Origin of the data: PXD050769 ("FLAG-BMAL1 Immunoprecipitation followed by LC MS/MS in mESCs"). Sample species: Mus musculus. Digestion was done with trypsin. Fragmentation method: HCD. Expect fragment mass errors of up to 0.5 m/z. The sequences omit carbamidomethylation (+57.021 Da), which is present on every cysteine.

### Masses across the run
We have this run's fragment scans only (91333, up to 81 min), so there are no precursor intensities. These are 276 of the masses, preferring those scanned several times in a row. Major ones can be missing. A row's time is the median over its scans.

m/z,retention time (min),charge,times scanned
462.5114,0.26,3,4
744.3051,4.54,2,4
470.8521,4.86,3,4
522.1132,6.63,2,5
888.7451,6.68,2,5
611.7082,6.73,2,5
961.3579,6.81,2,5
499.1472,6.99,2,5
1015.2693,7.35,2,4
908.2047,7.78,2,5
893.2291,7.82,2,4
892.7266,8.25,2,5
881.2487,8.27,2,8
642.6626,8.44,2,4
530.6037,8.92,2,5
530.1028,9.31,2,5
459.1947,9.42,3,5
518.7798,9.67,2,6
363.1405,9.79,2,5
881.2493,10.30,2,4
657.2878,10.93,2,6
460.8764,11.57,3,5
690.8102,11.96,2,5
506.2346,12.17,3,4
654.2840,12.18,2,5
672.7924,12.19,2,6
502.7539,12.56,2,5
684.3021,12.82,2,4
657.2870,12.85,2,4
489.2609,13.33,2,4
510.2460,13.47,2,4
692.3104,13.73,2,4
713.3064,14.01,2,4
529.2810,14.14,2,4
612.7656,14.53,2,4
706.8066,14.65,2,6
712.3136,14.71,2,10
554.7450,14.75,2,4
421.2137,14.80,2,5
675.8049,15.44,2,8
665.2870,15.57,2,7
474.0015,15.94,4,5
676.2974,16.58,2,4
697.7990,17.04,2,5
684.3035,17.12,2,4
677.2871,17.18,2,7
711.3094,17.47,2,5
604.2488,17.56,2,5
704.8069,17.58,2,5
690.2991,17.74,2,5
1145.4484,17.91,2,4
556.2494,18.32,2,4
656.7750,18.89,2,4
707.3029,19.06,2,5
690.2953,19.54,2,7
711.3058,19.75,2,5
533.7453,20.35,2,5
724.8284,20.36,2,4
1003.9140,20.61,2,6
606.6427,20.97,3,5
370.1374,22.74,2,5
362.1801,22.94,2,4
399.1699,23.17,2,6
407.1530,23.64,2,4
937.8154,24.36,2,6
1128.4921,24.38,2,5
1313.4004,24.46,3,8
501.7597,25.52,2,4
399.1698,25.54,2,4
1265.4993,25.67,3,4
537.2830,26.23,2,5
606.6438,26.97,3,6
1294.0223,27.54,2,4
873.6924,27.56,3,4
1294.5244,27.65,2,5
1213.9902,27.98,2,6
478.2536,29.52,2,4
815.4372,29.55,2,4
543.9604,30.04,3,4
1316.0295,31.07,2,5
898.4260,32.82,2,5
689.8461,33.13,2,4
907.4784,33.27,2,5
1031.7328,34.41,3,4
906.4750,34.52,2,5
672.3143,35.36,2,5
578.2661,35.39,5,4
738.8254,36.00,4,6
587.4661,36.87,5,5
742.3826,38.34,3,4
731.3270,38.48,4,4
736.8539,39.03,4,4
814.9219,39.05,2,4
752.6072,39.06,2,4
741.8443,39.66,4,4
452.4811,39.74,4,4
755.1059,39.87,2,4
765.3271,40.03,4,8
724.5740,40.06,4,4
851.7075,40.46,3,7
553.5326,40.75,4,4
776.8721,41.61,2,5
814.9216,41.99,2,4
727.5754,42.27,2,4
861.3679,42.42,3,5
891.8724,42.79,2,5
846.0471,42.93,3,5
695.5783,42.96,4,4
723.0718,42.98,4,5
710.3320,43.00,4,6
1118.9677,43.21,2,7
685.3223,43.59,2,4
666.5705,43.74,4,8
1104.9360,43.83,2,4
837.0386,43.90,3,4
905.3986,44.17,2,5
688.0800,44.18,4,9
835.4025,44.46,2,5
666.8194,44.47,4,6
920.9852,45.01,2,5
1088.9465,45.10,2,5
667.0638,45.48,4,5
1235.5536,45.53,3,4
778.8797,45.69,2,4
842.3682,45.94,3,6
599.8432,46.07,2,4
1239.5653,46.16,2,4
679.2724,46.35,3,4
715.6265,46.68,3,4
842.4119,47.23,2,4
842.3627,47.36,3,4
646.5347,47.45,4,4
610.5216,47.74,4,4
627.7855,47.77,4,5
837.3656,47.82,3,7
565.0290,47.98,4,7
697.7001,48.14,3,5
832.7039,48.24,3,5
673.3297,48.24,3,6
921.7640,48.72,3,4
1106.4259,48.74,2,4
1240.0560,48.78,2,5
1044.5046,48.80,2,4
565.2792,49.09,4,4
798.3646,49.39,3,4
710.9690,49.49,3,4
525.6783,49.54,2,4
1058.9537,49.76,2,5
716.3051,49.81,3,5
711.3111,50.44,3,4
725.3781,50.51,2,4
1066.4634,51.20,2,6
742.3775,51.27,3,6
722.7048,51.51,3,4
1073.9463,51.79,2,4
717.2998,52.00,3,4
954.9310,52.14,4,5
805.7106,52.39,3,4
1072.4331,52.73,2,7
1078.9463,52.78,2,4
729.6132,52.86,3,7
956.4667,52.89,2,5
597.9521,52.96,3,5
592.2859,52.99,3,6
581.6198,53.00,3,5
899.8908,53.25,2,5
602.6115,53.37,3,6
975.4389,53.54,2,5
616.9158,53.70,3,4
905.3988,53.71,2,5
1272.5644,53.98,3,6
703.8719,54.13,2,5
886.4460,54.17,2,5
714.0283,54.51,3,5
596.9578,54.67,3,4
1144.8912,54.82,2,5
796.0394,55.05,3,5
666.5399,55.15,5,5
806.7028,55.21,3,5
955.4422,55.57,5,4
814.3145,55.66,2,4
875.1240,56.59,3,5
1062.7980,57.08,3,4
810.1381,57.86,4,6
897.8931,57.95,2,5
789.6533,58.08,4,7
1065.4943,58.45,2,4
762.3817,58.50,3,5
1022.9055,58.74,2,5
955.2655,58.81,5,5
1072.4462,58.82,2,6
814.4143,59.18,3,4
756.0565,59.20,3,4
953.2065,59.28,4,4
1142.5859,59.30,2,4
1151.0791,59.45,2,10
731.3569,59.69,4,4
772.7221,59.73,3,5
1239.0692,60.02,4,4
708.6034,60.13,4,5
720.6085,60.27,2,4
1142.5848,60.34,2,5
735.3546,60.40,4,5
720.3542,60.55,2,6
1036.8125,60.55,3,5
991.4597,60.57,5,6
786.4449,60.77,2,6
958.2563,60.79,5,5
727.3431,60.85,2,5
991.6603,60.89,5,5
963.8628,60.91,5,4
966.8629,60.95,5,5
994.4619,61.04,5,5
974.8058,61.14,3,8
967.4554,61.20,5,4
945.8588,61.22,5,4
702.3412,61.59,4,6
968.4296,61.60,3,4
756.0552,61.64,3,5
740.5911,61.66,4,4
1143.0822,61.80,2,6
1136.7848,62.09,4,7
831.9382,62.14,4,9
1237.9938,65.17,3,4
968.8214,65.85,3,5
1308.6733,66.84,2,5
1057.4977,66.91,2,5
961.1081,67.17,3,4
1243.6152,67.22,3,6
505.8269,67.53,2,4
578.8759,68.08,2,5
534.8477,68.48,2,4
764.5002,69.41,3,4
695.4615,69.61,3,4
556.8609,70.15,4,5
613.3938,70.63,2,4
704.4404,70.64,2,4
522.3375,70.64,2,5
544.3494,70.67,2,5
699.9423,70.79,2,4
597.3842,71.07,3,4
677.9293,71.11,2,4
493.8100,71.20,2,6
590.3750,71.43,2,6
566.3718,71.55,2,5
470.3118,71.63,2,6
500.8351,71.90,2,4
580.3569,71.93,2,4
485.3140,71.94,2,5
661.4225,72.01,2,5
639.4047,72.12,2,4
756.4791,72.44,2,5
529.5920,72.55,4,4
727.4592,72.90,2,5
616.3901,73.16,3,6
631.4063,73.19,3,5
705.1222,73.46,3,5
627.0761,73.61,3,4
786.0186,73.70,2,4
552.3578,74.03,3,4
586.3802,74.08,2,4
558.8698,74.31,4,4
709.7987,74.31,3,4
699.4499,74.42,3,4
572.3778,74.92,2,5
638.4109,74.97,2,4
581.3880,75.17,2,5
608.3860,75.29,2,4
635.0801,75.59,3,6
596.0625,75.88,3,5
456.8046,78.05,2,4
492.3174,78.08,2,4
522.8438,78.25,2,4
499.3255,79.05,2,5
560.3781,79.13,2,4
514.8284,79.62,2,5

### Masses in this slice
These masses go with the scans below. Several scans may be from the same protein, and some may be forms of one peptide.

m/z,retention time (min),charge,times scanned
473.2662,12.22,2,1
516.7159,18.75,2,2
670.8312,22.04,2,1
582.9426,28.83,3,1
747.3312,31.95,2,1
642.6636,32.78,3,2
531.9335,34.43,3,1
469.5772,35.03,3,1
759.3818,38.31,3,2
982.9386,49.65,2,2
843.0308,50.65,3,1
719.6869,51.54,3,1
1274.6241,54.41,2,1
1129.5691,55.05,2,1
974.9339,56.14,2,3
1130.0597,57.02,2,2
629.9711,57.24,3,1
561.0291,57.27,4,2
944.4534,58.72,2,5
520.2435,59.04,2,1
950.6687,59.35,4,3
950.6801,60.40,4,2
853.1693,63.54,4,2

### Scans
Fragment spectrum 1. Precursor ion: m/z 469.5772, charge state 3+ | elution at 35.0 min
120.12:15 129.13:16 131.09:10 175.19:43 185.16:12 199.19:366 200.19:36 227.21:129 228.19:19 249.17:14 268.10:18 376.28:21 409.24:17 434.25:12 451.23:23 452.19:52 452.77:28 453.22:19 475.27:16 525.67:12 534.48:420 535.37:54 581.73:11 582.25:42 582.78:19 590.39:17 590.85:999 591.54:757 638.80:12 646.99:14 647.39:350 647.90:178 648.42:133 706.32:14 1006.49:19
Interpreted peaks:
  175.19 y(1)
  376.28 y(3)
  590.85 y(11)²⁺
  647.39 y(12)²⁺
  227.21 b(2)
  199.19 a(2)
Ranked matches: {"IIGRCTGTATNSR": 0.90}

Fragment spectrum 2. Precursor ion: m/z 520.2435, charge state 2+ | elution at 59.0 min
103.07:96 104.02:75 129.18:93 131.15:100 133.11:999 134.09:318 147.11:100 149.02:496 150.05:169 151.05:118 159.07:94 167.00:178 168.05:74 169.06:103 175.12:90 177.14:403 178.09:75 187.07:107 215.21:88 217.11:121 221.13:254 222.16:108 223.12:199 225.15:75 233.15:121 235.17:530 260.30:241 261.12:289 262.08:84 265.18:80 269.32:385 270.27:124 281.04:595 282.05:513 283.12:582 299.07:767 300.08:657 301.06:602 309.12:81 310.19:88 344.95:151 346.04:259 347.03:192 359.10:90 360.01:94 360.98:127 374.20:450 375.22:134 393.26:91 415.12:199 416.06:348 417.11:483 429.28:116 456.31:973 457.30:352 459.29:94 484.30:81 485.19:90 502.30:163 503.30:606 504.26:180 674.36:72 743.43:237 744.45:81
Interpreted peaks:
  235.17 y(2)
  187.07 b(2)
  217.11 y(2)-H2O
  169.06 b(2)-H2O
  674.36 b(6)-H2O
  159.07 a(2)
Ranked matches: {"VSLTCMITD": 0.50}

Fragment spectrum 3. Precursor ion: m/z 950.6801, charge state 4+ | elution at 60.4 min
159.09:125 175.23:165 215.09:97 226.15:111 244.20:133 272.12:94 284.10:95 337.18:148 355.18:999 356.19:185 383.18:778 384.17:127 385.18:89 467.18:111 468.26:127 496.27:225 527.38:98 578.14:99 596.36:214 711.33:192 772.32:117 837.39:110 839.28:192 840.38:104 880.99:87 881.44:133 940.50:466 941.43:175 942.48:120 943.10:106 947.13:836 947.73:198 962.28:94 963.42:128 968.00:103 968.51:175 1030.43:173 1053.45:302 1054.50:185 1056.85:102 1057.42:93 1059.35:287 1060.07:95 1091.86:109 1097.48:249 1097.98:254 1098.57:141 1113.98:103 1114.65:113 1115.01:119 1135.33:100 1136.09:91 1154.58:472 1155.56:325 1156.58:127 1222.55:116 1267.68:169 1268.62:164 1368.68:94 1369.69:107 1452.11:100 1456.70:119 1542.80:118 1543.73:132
Interpreted peaks: no assignments
Ranked matches: none found

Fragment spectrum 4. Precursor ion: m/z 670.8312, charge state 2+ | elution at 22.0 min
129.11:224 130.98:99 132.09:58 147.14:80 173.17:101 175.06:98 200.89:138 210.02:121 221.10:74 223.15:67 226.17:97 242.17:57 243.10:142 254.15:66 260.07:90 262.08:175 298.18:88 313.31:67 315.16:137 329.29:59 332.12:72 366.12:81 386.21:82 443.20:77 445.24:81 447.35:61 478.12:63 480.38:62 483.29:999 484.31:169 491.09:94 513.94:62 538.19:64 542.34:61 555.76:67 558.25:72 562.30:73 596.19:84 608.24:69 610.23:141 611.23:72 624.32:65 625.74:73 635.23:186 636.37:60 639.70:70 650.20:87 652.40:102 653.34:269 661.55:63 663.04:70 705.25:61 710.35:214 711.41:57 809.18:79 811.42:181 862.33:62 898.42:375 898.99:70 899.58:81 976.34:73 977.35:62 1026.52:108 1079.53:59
Interpreted peaks:
  175.06 y(1)
  329.29 y(3)
  386.21 y(4)
  483.29 y(5)
  596.19 y(6)
  710.35 y(7)
  811.42 y(8)
  898.42 y(9)
  1026.52 y(10)
  635.23 y(12)²⁺
  315.16 b(3)
  443.20 b(4)
  173.17 a(2)
  484.31 y(5)+i
  711.41 y(7)+i
Ranked matches: {"AENQSTNLPGPGR": 0.99}

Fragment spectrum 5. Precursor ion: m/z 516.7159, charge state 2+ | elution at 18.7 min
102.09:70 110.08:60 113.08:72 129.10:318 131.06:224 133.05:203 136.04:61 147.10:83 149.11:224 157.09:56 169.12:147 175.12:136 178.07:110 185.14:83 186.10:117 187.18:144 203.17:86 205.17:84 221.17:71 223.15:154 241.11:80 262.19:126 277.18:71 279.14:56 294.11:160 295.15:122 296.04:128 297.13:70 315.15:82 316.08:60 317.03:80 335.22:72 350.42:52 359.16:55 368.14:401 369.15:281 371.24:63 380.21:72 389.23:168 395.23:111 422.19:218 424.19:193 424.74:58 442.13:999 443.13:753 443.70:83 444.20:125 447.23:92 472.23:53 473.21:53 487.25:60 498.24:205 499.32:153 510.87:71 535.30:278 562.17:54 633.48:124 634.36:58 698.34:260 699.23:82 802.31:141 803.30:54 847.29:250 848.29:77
Interpreted peaks:
  422.19 y(3)
  535.30 y(4)
  473.21 y(7)²⁺
  498.24 b(4)
  157.09 b(2)-H2O
  317.03 b(3)-H2O
  147.10 a(2)
  175.12 b(2) or y(1)
  698.34 y(5) or b(6)
  136.04 immonium Y
Ranked matches: {"SSCYISCR": 0.90}

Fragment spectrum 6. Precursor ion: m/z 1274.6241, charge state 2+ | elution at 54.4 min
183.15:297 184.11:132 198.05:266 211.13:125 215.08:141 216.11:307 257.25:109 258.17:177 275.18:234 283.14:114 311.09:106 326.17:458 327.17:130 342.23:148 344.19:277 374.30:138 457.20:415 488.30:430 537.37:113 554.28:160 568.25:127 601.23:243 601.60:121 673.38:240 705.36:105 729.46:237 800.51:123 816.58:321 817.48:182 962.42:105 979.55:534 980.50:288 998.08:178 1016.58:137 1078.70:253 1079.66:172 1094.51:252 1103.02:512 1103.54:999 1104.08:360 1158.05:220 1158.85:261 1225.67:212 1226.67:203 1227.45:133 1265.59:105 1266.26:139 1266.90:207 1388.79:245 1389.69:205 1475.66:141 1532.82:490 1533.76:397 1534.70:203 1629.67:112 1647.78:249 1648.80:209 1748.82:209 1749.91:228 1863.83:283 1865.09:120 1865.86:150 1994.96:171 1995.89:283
Interpreted peaks:
  275.18 y(2)
  374.30 y(3)
  488.30 y(4)
  601.23 y(5)
  729.46 y(6)
  816.58 y(7)
  979.55 y(8)
  1078.70 y(9)
  1225.67 y(10)
  1388.79 y(11)
  1475.66 y(12)
  1532.82 y(13)
  1647.78 y(14)
  1748.82 y(15)
  1863.83 y(16)
  1994.96 y(17)
  998.08 y(17)²⁺
  1103.54 y(19)²⁺
  216.11 b(2)
  344.19 b(3)
  554.28 b(5)
  800.51 b(7)
  1016.58 b(9)
  257.25 y(2)-H2O
  258.17 y(2)-NH3
  1158.05 y(20)-H2O²⁺
  198.05 b(2)-H2O
  326.17 b(3)-H2O
  537.37 b(5)-NH3
  1265.59 parent-H2O²⁺
  817.48 y(7)+i
  980.50 y(8)+i
  1079.66 y(9)+i
  1226.67 y(10)+i
  1389.69 y(11)+i
  1533.76 y(13)+i
  1648.80 y(14)+i
  1749.91 y(15)+i
Ranked matches: {"NTQPIMDTDGSYFVYSKLNVQK": 0.99}

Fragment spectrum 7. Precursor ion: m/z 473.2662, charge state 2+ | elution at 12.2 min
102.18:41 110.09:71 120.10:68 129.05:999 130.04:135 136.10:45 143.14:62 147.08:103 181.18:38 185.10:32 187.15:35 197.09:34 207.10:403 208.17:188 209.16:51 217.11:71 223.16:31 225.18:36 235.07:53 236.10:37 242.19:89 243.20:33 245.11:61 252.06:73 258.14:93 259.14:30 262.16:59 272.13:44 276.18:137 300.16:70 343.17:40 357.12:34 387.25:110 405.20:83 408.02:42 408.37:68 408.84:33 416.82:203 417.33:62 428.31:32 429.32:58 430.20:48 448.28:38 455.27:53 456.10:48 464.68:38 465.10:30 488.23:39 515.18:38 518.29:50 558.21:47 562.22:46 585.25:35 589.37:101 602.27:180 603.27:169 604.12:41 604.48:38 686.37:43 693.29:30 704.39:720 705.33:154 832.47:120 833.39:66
Interpreted peaks:
  147.08 y(1)
  276.18 y(2)
  405.20 y(3)
  518.29 y(4)
  589.37 y(5)
  704.39 y(6)
  832.47 y(7)
  416.82 y(7)²⁺
  242.19 b(2)
  428.31 b(4)
  129.05 y(1)-H2O
  258.14 y(2)-H2O
  387.25 y(3)-H2O
  686.37 y(6)-H2O
  225.18 b(2)-NH3
  705.33 y(6)+i
  833.39 y(7)+i
Ranked matches: {"LKDAIEEK": 0.98}

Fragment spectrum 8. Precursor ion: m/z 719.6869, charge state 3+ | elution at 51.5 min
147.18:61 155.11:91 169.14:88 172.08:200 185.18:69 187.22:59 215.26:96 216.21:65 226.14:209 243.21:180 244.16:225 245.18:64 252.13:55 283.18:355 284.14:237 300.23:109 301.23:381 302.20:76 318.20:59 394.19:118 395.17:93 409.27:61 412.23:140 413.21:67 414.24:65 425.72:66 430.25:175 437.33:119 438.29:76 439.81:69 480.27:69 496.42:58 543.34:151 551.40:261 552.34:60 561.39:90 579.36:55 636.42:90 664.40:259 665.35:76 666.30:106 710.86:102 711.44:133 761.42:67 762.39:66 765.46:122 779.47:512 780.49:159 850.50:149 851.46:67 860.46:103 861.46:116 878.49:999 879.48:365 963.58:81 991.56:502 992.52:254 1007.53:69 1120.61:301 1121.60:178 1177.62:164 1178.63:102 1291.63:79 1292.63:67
Interpreted peaks:
  430.25 y(4)
  779.47 y(7)
  878.49 y(8)
  439.81 y(8)²⁺
  710.86 y(13)²⁺
  850.50 b(7)
  425.72 b(7)²⁺
  963.58 b(8)
  1177.62 b(10)
  991.56 b(18)²⁺
  412.23 y(4)-H2O
  761.42 y(7)-H2O
  860.46 y(8)-H2O
  861.46 y(8)-NH3
  780.49 y(7)+i
  851.46 b(7)+i
  879.48 y(8)+i
  1178.63 b(10)+i
Ranked matches: {"ESRAEYNITITVSDM[Oxidation]GTPR selected as M+1": 0.90}

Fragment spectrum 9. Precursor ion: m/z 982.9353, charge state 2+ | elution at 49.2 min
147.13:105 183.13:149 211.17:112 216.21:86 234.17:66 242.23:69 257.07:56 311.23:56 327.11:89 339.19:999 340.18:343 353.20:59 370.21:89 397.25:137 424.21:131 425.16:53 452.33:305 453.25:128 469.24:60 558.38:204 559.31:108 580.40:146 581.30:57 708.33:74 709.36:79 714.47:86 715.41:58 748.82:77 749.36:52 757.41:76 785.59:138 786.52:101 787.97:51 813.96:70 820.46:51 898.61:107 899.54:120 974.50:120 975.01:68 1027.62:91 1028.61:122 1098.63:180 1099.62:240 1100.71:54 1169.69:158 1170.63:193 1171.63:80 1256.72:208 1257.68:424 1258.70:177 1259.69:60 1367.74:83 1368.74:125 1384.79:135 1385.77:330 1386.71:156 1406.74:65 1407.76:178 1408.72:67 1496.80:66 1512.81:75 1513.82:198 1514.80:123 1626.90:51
Interpreted peaks:
  147.13 y(1)
  234.17 y(2)
  397.25 y(3)
  216.21 b(2)
  327.11 b(3)
  424.21 b(4)
Ranked matches: {"NTQ[Ammonia-loss]PIM[Oxidation]DTDGSYFVYSK": 0.25, "N[Ammonia-loss]TQPIM[Oxidation]DTDGSYFVYSK": 0.10}
The doubt is over which residue is modified.

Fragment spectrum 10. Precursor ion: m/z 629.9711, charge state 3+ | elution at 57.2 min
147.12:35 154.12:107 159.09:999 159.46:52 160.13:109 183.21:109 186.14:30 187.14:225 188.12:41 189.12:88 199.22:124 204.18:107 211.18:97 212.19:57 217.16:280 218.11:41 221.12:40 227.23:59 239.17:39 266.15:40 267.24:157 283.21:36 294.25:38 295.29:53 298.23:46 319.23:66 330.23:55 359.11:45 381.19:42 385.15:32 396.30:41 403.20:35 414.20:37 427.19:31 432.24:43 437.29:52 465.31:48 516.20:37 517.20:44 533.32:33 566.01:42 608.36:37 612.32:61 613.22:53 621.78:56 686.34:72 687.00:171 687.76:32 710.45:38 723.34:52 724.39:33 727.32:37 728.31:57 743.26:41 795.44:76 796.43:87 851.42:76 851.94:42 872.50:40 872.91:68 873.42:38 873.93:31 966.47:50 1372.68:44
Interpreted peaks:
  147.12 y(1)
  319.23 y(3)
  728.31 y(13)²⁺
  432.24 b(4)
  533.32 b(5)
  267.24 b(5)²⁺
  414.20 b(4)-H2O
  159.09 immonium W
Ranked matches: {"WSGTTSSKRM[Oxidation]SQSQTAK selected as M+1": 0.55}

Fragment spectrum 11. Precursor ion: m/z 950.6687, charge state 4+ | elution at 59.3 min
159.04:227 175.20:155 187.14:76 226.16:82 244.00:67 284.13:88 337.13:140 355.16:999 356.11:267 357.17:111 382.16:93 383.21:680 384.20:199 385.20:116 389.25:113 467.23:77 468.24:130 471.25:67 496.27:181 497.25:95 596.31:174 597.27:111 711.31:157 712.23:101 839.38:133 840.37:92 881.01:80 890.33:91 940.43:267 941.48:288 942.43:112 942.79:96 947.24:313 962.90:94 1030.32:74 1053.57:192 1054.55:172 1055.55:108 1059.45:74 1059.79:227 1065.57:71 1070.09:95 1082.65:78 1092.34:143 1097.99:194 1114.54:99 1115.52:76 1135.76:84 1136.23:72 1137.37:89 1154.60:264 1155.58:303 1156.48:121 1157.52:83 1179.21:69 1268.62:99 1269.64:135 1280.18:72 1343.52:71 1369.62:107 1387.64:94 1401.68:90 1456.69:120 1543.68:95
Interpreted peaks: no assignments
Ranked matches: unassigned

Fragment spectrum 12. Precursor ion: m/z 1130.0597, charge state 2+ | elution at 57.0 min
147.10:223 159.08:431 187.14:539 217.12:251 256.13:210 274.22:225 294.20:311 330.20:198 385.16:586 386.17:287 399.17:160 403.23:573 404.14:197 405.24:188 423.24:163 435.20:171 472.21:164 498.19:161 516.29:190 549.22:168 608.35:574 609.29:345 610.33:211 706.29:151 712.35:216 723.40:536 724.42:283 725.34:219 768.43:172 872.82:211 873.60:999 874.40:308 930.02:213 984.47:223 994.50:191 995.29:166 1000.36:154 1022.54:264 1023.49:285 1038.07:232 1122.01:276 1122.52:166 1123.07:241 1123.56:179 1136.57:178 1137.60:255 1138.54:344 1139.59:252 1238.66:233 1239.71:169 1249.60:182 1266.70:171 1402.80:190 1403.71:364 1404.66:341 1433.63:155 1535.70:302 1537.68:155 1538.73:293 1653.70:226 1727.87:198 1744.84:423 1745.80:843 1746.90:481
Interpreted peaks:
  147.10 y(1)
  294.20 y(2)
  423.24 y(3)
  608.35 y(5)
  723.40 y(6)
  1022.54 y(8)
  1137.60 y(9)
  1402.80 y(11)
  187.14 b(2)
  274.22 b(3)
  403.23 b(4)
  516.29 b(5)
  994.50 b(9)
  1122.52 b(10)
  712.35 b(12)²⁺
  706.29 y(6)-NH3
  984.47 y(16)-H2O²⁺
  256.13 b(3)-H2O
  385.16 b(4)-H2O
  498.19 b(5)-H2O
  159.08 immonium W
  404.14 b(4)+i
  724.42 y(6)+i
Ranked matches: {"SVSELPIMHQDWLN[Deamidated]GKEFK": 0.98}

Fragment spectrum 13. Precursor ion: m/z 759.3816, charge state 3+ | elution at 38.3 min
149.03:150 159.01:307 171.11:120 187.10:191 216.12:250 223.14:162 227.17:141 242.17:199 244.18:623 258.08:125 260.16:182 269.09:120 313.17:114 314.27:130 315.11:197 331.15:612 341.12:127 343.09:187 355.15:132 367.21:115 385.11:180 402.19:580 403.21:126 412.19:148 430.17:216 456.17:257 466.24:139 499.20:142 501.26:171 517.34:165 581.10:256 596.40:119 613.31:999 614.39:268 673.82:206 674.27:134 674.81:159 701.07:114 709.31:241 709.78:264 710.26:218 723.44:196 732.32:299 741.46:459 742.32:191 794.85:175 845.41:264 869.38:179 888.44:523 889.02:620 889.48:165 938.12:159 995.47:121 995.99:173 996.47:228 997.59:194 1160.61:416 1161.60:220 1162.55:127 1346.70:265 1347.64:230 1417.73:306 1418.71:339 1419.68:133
Interpreted peaks:
  244.18 y(2)
  331.15 y(3)
  613.31 y(6)
  741.46 y(7)
  869.38 y(8)
  997.59 y(9)
  1160.61 y(10)
  581.10 y(10)²⁺
  1346.70 y(11)
  673.82 y(11)²⁺
  1417.73 y(12)
  709.78 y(12)²⁺
  794.85 y(14)²⁺
  845.41 y(15)²⁺
  888.44 y(16)²⁺
  938.12 y(17)²⁺
  995.99 y(18)²⁺
  402.19 b(4)
  501.26 b(5)
  227.17 y(2)-NH3
  313.17 y(3)-H2O
  723.44 y(7)-H2O
  269.09 b(3)-H2O
  385.11 b(4)-NH3
  732.32 a(8)
  499.20 y(5)-NH3 or y(9)²⁺
  403.21 b(4)+i
  614.39 y(6)+i
  1161.60 y(10)+i
  1347.64 y(11)+i
  1418.71 y(12)+i
Ranked matches: {"ASQDVSTAVAWYQQKPGQSPK": 0.99}

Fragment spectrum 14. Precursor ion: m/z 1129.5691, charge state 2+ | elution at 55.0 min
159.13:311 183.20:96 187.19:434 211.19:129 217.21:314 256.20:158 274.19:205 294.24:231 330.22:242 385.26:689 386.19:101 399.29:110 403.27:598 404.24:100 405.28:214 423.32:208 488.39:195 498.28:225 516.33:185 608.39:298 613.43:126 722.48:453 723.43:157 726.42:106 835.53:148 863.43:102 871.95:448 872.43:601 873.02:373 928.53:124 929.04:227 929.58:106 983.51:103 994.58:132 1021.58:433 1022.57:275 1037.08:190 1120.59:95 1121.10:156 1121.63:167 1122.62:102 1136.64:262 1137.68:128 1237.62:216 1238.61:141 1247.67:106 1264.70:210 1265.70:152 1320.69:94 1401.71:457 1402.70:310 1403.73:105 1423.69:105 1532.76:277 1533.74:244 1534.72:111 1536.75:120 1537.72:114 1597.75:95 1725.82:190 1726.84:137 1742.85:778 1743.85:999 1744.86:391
Compared with scan 12, the neutral mass is about 0.98 Da lighter. The peaks in common include that scan's b(3), b(4), b(5), b(9), b(10), y(2), y(3) and y(5).
Interpreted peaks:
  294.24 y(2)
  423.32 y(3)
  608.39 y(5)
  722.48 y(6)
  835.53 y(7)
  1021.58 y(8)
  1136.64 y(9)
  1264.70 y(10)
  1401.71 y(11)
  1532.76 y(12)
  1742.85 y(14)
  872.43 y(14)²⁺
  928.53 y(15)²⁺
  187.19 b(2)
  274.19 b(3)
  403.27 b(4)
  516.33 b(5)
  613.43 b(6)
  726.42 b(7)
  994.58 b(9)
  1122.62 b(10)
  1237.62 b(11)
  1423.69 b(12)
  1536.75 b(13)
  405.28 y(3)-H2O
  1247.67 y(10)-NH3
  1725.82 y(14)-NH3
  256.20 b(3)-H2O
  385.26 b(4)-H2O
  498.28 b(5)-H2O
  488.39 a(5)
  1120.59 parent-H2O²⁺
  386.19 b(4)-H2O+i
  404.24 b(4)+i
  723.43 y(6)+i
  1022.57 y(8)+i
  1137.68 y(9)+i
  1238.61 b(11)+i
  1265.70 y(10)+i
  1402.70 y(11)+i
  1533.74 y(12)+i
  1537.72 b(13)+i
  1726.84 y(14)-NH3+i
  1743.85 y(14)+i
Ranked matches: {"SVSELPIMHQDWLNGKEFK": 0.99}

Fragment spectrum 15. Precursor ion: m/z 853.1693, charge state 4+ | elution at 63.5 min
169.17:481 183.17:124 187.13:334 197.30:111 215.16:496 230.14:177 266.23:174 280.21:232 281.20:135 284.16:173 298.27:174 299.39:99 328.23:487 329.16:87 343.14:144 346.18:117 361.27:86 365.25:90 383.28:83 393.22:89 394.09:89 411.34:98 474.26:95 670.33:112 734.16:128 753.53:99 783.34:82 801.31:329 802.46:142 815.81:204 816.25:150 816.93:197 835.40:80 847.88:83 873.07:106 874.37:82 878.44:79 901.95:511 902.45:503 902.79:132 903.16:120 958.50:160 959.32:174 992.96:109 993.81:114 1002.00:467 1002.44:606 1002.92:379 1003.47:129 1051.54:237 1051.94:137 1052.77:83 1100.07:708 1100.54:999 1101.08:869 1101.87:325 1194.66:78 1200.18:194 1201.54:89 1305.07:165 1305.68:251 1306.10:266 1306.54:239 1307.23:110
Interpreted peaks: no assignments
Ranked matches: no confident match

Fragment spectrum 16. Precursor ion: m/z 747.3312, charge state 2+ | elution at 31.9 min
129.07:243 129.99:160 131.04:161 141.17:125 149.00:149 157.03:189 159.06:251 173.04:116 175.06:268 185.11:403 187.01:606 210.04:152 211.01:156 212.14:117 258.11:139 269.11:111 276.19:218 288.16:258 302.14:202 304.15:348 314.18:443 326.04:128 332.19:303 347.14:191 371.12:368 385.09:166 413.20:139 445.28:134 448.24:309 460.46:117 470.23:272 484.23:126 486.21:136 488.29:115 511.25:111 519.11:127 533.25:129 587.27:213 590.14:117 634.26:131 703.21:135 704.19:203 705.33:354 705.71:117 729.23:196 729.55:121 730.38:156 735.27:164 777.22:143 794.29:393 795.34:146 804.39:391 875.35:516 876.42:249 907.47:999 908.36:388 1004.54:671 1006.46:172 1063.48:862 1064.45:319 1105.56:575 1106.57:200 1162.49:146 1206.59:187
Interpreted peaks:
  175.06 y(1)
  533.25 y(4)
  634.26 y(5)
  794.29 y(6)
  907.47 y(7)
  1006.46 y(8)
  1063.48 y(9)
  1162.49 y(10)
  332.19 b(3)
  488.29 b(5)
  587.27 b(6)
  157.03 y(1)-H2O
  314.18 b(3)-H2O
  413.20 b(4)-H2O
  470.23 b(5)-H2O
  304.15 y(2) or a(3)
  795.34 y(6)+i
  908.36 y(7)+i
  1064.45 y(9)+i
Ranked matches: {"ESDVGVLCTNDER": 0.99}

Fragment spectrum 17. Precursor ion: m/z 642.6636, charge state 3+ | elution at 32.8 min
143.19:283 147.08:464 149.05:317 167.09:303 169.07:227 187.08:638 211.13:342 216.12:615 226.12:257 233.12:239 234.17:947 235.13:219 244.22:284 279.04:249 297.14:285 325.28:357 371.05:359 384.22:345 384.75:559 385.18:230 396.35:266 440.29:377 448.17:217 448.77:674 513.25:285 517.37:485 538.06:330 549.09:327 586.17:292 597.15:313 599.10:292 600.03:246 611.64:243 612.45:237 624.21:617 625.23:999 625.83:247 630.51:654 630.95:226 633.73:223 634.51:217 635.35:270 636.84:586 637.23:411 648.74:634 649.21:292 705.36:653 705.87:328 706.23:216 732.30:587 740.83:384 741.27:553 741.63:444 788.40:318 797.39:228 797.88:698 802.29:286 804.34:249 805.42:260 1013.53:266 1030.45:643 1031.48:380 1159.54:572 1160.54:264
Interpreted peaks:
  147.08 y(1)
  234.17 y(2)
  167.09 y(3)²⁺
  517.37 y(5)
  630.51 y(6)
  448.77 y(8)²⁺
  802.29 b(6)
  1030.45 b(8)
  1159.54 b(9)
  648.74 b(10)²⁺
  705.36 b(11)²⁺
  741.27 b(12)²⁺
  797.88 b(13)²⁺
  233.12 a(2)
  636.84 parent-H2O³⁺
  1031.48 b(8)+i
  1160.54 b(9)+i
Ranked matches: {"EMQRQELDEHIAIVSK": 0.99}

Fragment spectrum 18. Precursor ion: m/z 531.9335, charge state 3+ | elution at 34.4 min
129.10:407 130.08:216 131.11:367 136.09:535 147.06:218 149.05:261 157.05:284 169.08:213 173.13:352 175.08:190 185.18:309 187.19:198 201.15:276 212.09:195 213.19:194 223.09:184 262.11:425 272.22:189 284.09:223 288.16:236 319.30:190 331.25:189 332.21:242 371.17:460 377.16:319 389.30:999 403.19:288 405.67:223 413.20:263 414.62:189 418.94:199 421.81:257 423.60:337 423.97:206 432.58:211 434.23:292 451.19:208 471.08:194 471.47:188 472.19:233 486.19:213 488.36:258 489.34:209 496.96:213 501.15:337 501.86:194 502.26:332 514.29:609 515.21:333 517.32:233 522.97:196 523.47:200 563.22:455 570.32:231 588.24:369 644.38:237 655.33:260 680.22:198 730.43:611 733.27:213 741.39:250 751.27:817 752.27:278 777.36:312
Interpreted peaks:
  147.06 y(1)
  389.30 y(3)
  517.32 y(4)
  730.43 y(6)
  272.22 b(2)
  501.15 b(4)
  588.24 b(5)
  751.27 b(6)
  733.27 b(6)-H2O
  129.10 a(1) or y(1)-H2O
  136.09 immonium Y
  752.27 b(6)+i
Ranked matches: {"RDNDSYINVQEIK": 0.99}

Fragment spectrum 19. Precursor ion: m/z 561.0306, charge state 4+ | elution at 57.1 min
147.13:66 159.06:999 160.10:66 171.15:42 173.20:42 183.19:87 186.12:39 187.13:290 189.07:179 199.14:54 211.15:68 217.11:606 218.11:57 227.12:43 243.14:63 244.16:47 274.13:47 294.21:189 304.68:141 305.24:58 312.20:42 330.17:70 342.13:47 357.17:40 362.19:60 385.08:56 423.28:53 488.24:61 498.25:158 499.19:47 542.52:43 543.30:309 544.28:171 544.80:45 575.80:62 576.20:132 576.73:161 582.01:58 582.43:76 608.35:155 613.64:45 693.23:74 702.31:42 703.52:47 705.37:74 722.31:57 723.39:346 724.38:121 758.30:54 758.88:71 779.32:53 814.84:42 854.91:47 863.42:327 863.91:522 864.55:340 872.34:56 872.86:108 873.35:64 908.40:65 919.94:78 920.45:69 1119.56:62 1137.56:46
Interpreted peaks:
  147.13 y(1)
  294.21 y(2)
  423.28 y(3)
  608.35 y(5)
  304.68 y(5)²⁺
  722.31 y(6)
  758.30 y(12)²⁺
  814.84 y(13)²⁺
  863.91 y(14)²⁺
  576.20 y(14)³⁺
  919.94 y(15)²⁺
  187.13 b(2)
  274.13 b(3)
  705.37 y(6)-NH3
  498.25 b(5)-H2O or b(9)²⁺
  159.06 immonium W
Ranked matches: {"SVSELPIMHQ[Ammonia-loss]DWLNGKEFK": 0.40, "SVSELPIMHQDWLN[Ammonia-loss]GKEFK": 0.15}
The doubt is over which residue is modified.

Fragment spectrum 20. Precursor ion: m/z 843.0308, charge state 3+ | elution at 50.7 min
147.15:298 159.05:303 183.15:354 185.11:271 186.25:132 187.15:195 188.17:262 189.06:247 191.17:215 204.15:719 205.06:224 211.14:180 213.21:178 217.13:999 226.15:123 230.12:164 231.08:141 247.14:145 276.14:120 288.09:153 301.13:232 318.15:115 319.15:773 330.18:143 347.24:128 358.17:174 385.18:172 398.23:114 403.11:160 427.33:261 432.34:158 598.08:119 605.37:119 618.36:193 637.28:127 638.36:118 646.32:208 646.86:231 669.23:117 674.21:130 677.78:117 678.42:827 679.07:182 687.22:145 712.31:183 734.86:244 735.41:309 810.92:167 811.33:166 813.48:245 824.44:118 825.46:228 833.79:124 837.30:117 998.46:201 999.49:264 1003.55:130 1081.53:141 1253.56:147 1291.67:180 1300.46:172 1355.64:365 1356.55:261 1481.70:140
Interpreted peaks: no assignments
Ranked matches: unidentified

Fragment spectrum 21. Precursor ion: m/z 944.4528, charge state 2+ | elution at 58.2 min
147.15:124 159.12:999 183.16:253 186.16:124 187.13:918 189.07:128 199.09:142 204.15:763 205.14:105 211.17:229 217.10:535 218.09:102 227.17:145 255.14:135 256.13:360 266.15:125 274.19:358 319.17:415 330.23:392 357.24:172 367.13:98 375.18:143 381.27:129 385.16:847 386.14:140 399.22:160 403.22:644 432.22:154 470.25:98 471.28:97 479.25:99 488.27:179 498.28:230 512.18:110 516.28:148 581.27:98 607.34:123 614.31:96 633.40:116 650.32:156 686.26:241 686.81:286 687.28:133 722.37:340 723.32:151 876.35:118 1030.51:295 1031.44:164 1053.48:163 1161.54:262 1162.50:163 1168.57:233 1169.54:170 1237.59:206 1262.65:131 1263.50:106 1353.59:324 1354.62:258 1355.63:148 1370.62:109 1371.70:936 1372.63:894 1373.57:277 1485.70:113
Interpreted peaks:
  147.15 y(1)
  319.17 y(3)
  274.19 b(2)
  432.22 b(4)
  1353.59 b(12)
  256.13 b(2)-H2O
Ranked matches: {"WSGTTSSKRM[Oxidation]SQSQTAK selected as M+1": 0.60, "WSGTTSSKRM[Oxidation]SQ[Deamidated]SQTAK": 0.10, "WSGTTSSKRM[Oxidation]SQSQ[Deamidated]TAK": 0.05}
The extra dalton could be deamidation or an isotope peak.

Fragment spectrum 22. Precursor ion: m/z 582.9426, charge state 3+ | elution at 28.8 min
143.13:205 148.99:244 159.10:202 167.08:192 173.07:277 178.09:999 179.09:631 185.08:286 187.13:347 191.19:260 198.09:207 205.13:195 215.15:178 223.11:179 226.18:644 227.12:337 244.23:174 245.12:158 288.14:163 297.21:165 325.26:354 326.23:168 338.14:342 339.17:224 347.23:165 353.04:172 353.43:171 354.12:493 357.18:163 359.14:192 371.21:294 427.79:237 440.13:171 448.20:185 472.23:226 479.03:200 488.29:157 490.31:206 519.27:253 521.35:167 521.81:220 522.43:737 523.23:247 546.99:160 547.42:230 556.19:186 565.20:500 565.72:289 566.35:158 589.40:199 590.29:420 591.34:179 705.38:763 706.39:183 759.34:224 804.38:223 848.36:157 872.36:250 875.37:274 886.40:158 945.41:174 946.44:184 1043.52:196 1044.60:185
Interpreted peaks: no assignments
Ranked matches: none found

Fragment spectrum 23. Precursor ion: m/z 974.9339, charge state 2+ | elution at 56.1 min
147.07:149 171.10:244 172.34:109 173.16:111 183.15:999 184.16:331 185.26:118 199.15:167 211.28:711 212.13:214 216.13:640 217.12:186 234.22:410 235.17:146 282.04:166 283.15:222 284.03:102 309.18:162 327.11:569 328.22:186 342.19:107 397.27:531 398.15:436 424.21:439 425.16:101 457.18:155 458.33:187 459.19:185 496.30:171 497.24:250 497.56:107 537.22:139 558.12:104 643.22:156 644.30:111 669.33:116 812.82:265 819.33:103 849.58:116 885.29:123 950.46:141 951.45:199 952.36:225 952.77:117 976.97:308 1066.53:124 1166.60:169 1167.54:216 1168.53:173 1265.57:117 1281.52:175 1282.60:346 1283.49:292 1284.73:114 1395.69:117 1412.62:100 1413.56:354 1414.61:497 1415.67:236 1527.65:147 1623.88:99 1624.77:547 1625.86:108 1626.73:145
Interpreted peaks:
  147.07 y(1)
  234.22 y(2)
  397.27 y(3)
  496.30 y(4)
  643.22 y(5)
  950.46 y(8)
  1166.60 y(10)
  1281.52 y(11)
  1412.62 y(12)
  216.13 b(2)
  327.11 b(3)
  424.21 b(4)
  537.22 b(5)
  1395.69 y(12)-NH3
  199.15 b(2)-NH3
  309.18 b(3)-H2O
  425.16 b(4)+i
Ranked matches: {"NTQ[Ammonia-loss]PIMDTDGSYFVYSK": 0.45, "N[Ammonia-loss]TQPIMDTDGSYFVYSK": 0.30}
The doubt is over which residue is modified.

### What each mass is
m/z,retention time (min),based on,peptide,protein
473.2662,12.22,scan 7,LKDAIEEK,Myo1b
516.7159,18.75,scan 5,SSCYISCR,Setx
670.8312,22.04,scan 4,AENQSTNLPGPGR,Hdx
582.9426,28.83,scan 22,unlabelled,-
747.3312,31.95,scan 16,ESDVGVLCTNDER,Ice2
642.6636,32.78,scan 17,EMQRQELDEHIAIVSK,Setx
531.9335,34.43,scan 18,RDNDSYINVQEIK,Setx
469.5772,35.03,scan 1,IIGRCTGTATNSR,-
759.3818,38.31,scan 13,ASQDVSTAVAWYQQKPGQSPK,a variant or close relative of Igkv6-17
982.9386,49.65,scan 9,NTQ[Ammonia-loss]PIM[Oxidation]DTDGSYFVYSK (only a guess),"Ighg1 (or a close relative), if the peptide is right"
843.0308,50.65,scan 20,unlabelled,-
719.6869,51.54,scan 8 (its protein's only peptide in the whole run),ESRAEYNITITVSDM[Oxidation]GTPR selected as M+1,Pcdhb14 (rests on one peptide)
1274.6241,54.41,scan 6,NTQPIMDTDGSYFVYSKLNVQK,Ighg1 (or a close relative)
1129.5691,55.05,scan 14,SVSELPIMHQDWLNGKEFK,Ighg1
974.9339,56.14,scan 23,NTQ[Ammonia-loss]PIMDTDGSYFVYSK (only a guess),"Ighg1 (or a close relative), if the peptide is right"
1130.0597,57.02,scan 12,SVSELPIMHQDWLN[Deamidated]GKEFK,Ighg1
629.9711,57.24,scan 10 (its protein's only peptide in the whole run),WSGTTSSKRM[Oxidation]SQSQTAK selected as M+1 (uncertain),"Mre11, if the peptide is right (rests on one peptide)"
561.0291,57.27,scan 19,SVSELPIMHQ[Ammonia-loss]DWLNGKEFK (only a guess),"Ighg1, if the peptide is right"
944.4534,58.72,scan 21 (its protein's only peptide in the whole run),WSGTTSSKRM[Oxidation]SQSQTAK selected as M+1 (uncertain),"Mre11, if the peptide is right (rests on one peptide)"
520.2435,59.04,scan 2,VSLTCMITD (only a guess),"Ighg1, if the peptide is right"
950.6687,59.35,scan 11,unlabelled,-
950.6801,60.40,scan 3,unlabelled,-
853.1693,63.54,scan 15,unlabelled,-

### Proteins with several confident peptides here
- Scans 5, 17 and 18: 3 peptides of Probable helicase senataxin (Setx, A2AKX3). These scans cover residues 1244-1251, 2082-2097 and 2285-2297 of its 2646 residues.
- Scans 6, 12 and 14: 2 peptides of Ig gamma-1 chain C region, membrane-bound form (Ighg1, P01869). These scans cover residues 179-197 and 270-291 of its 393 residues. 1 of the peptides could also come from a close relative. Scans 2, 9, 19 and 23 may belong here too.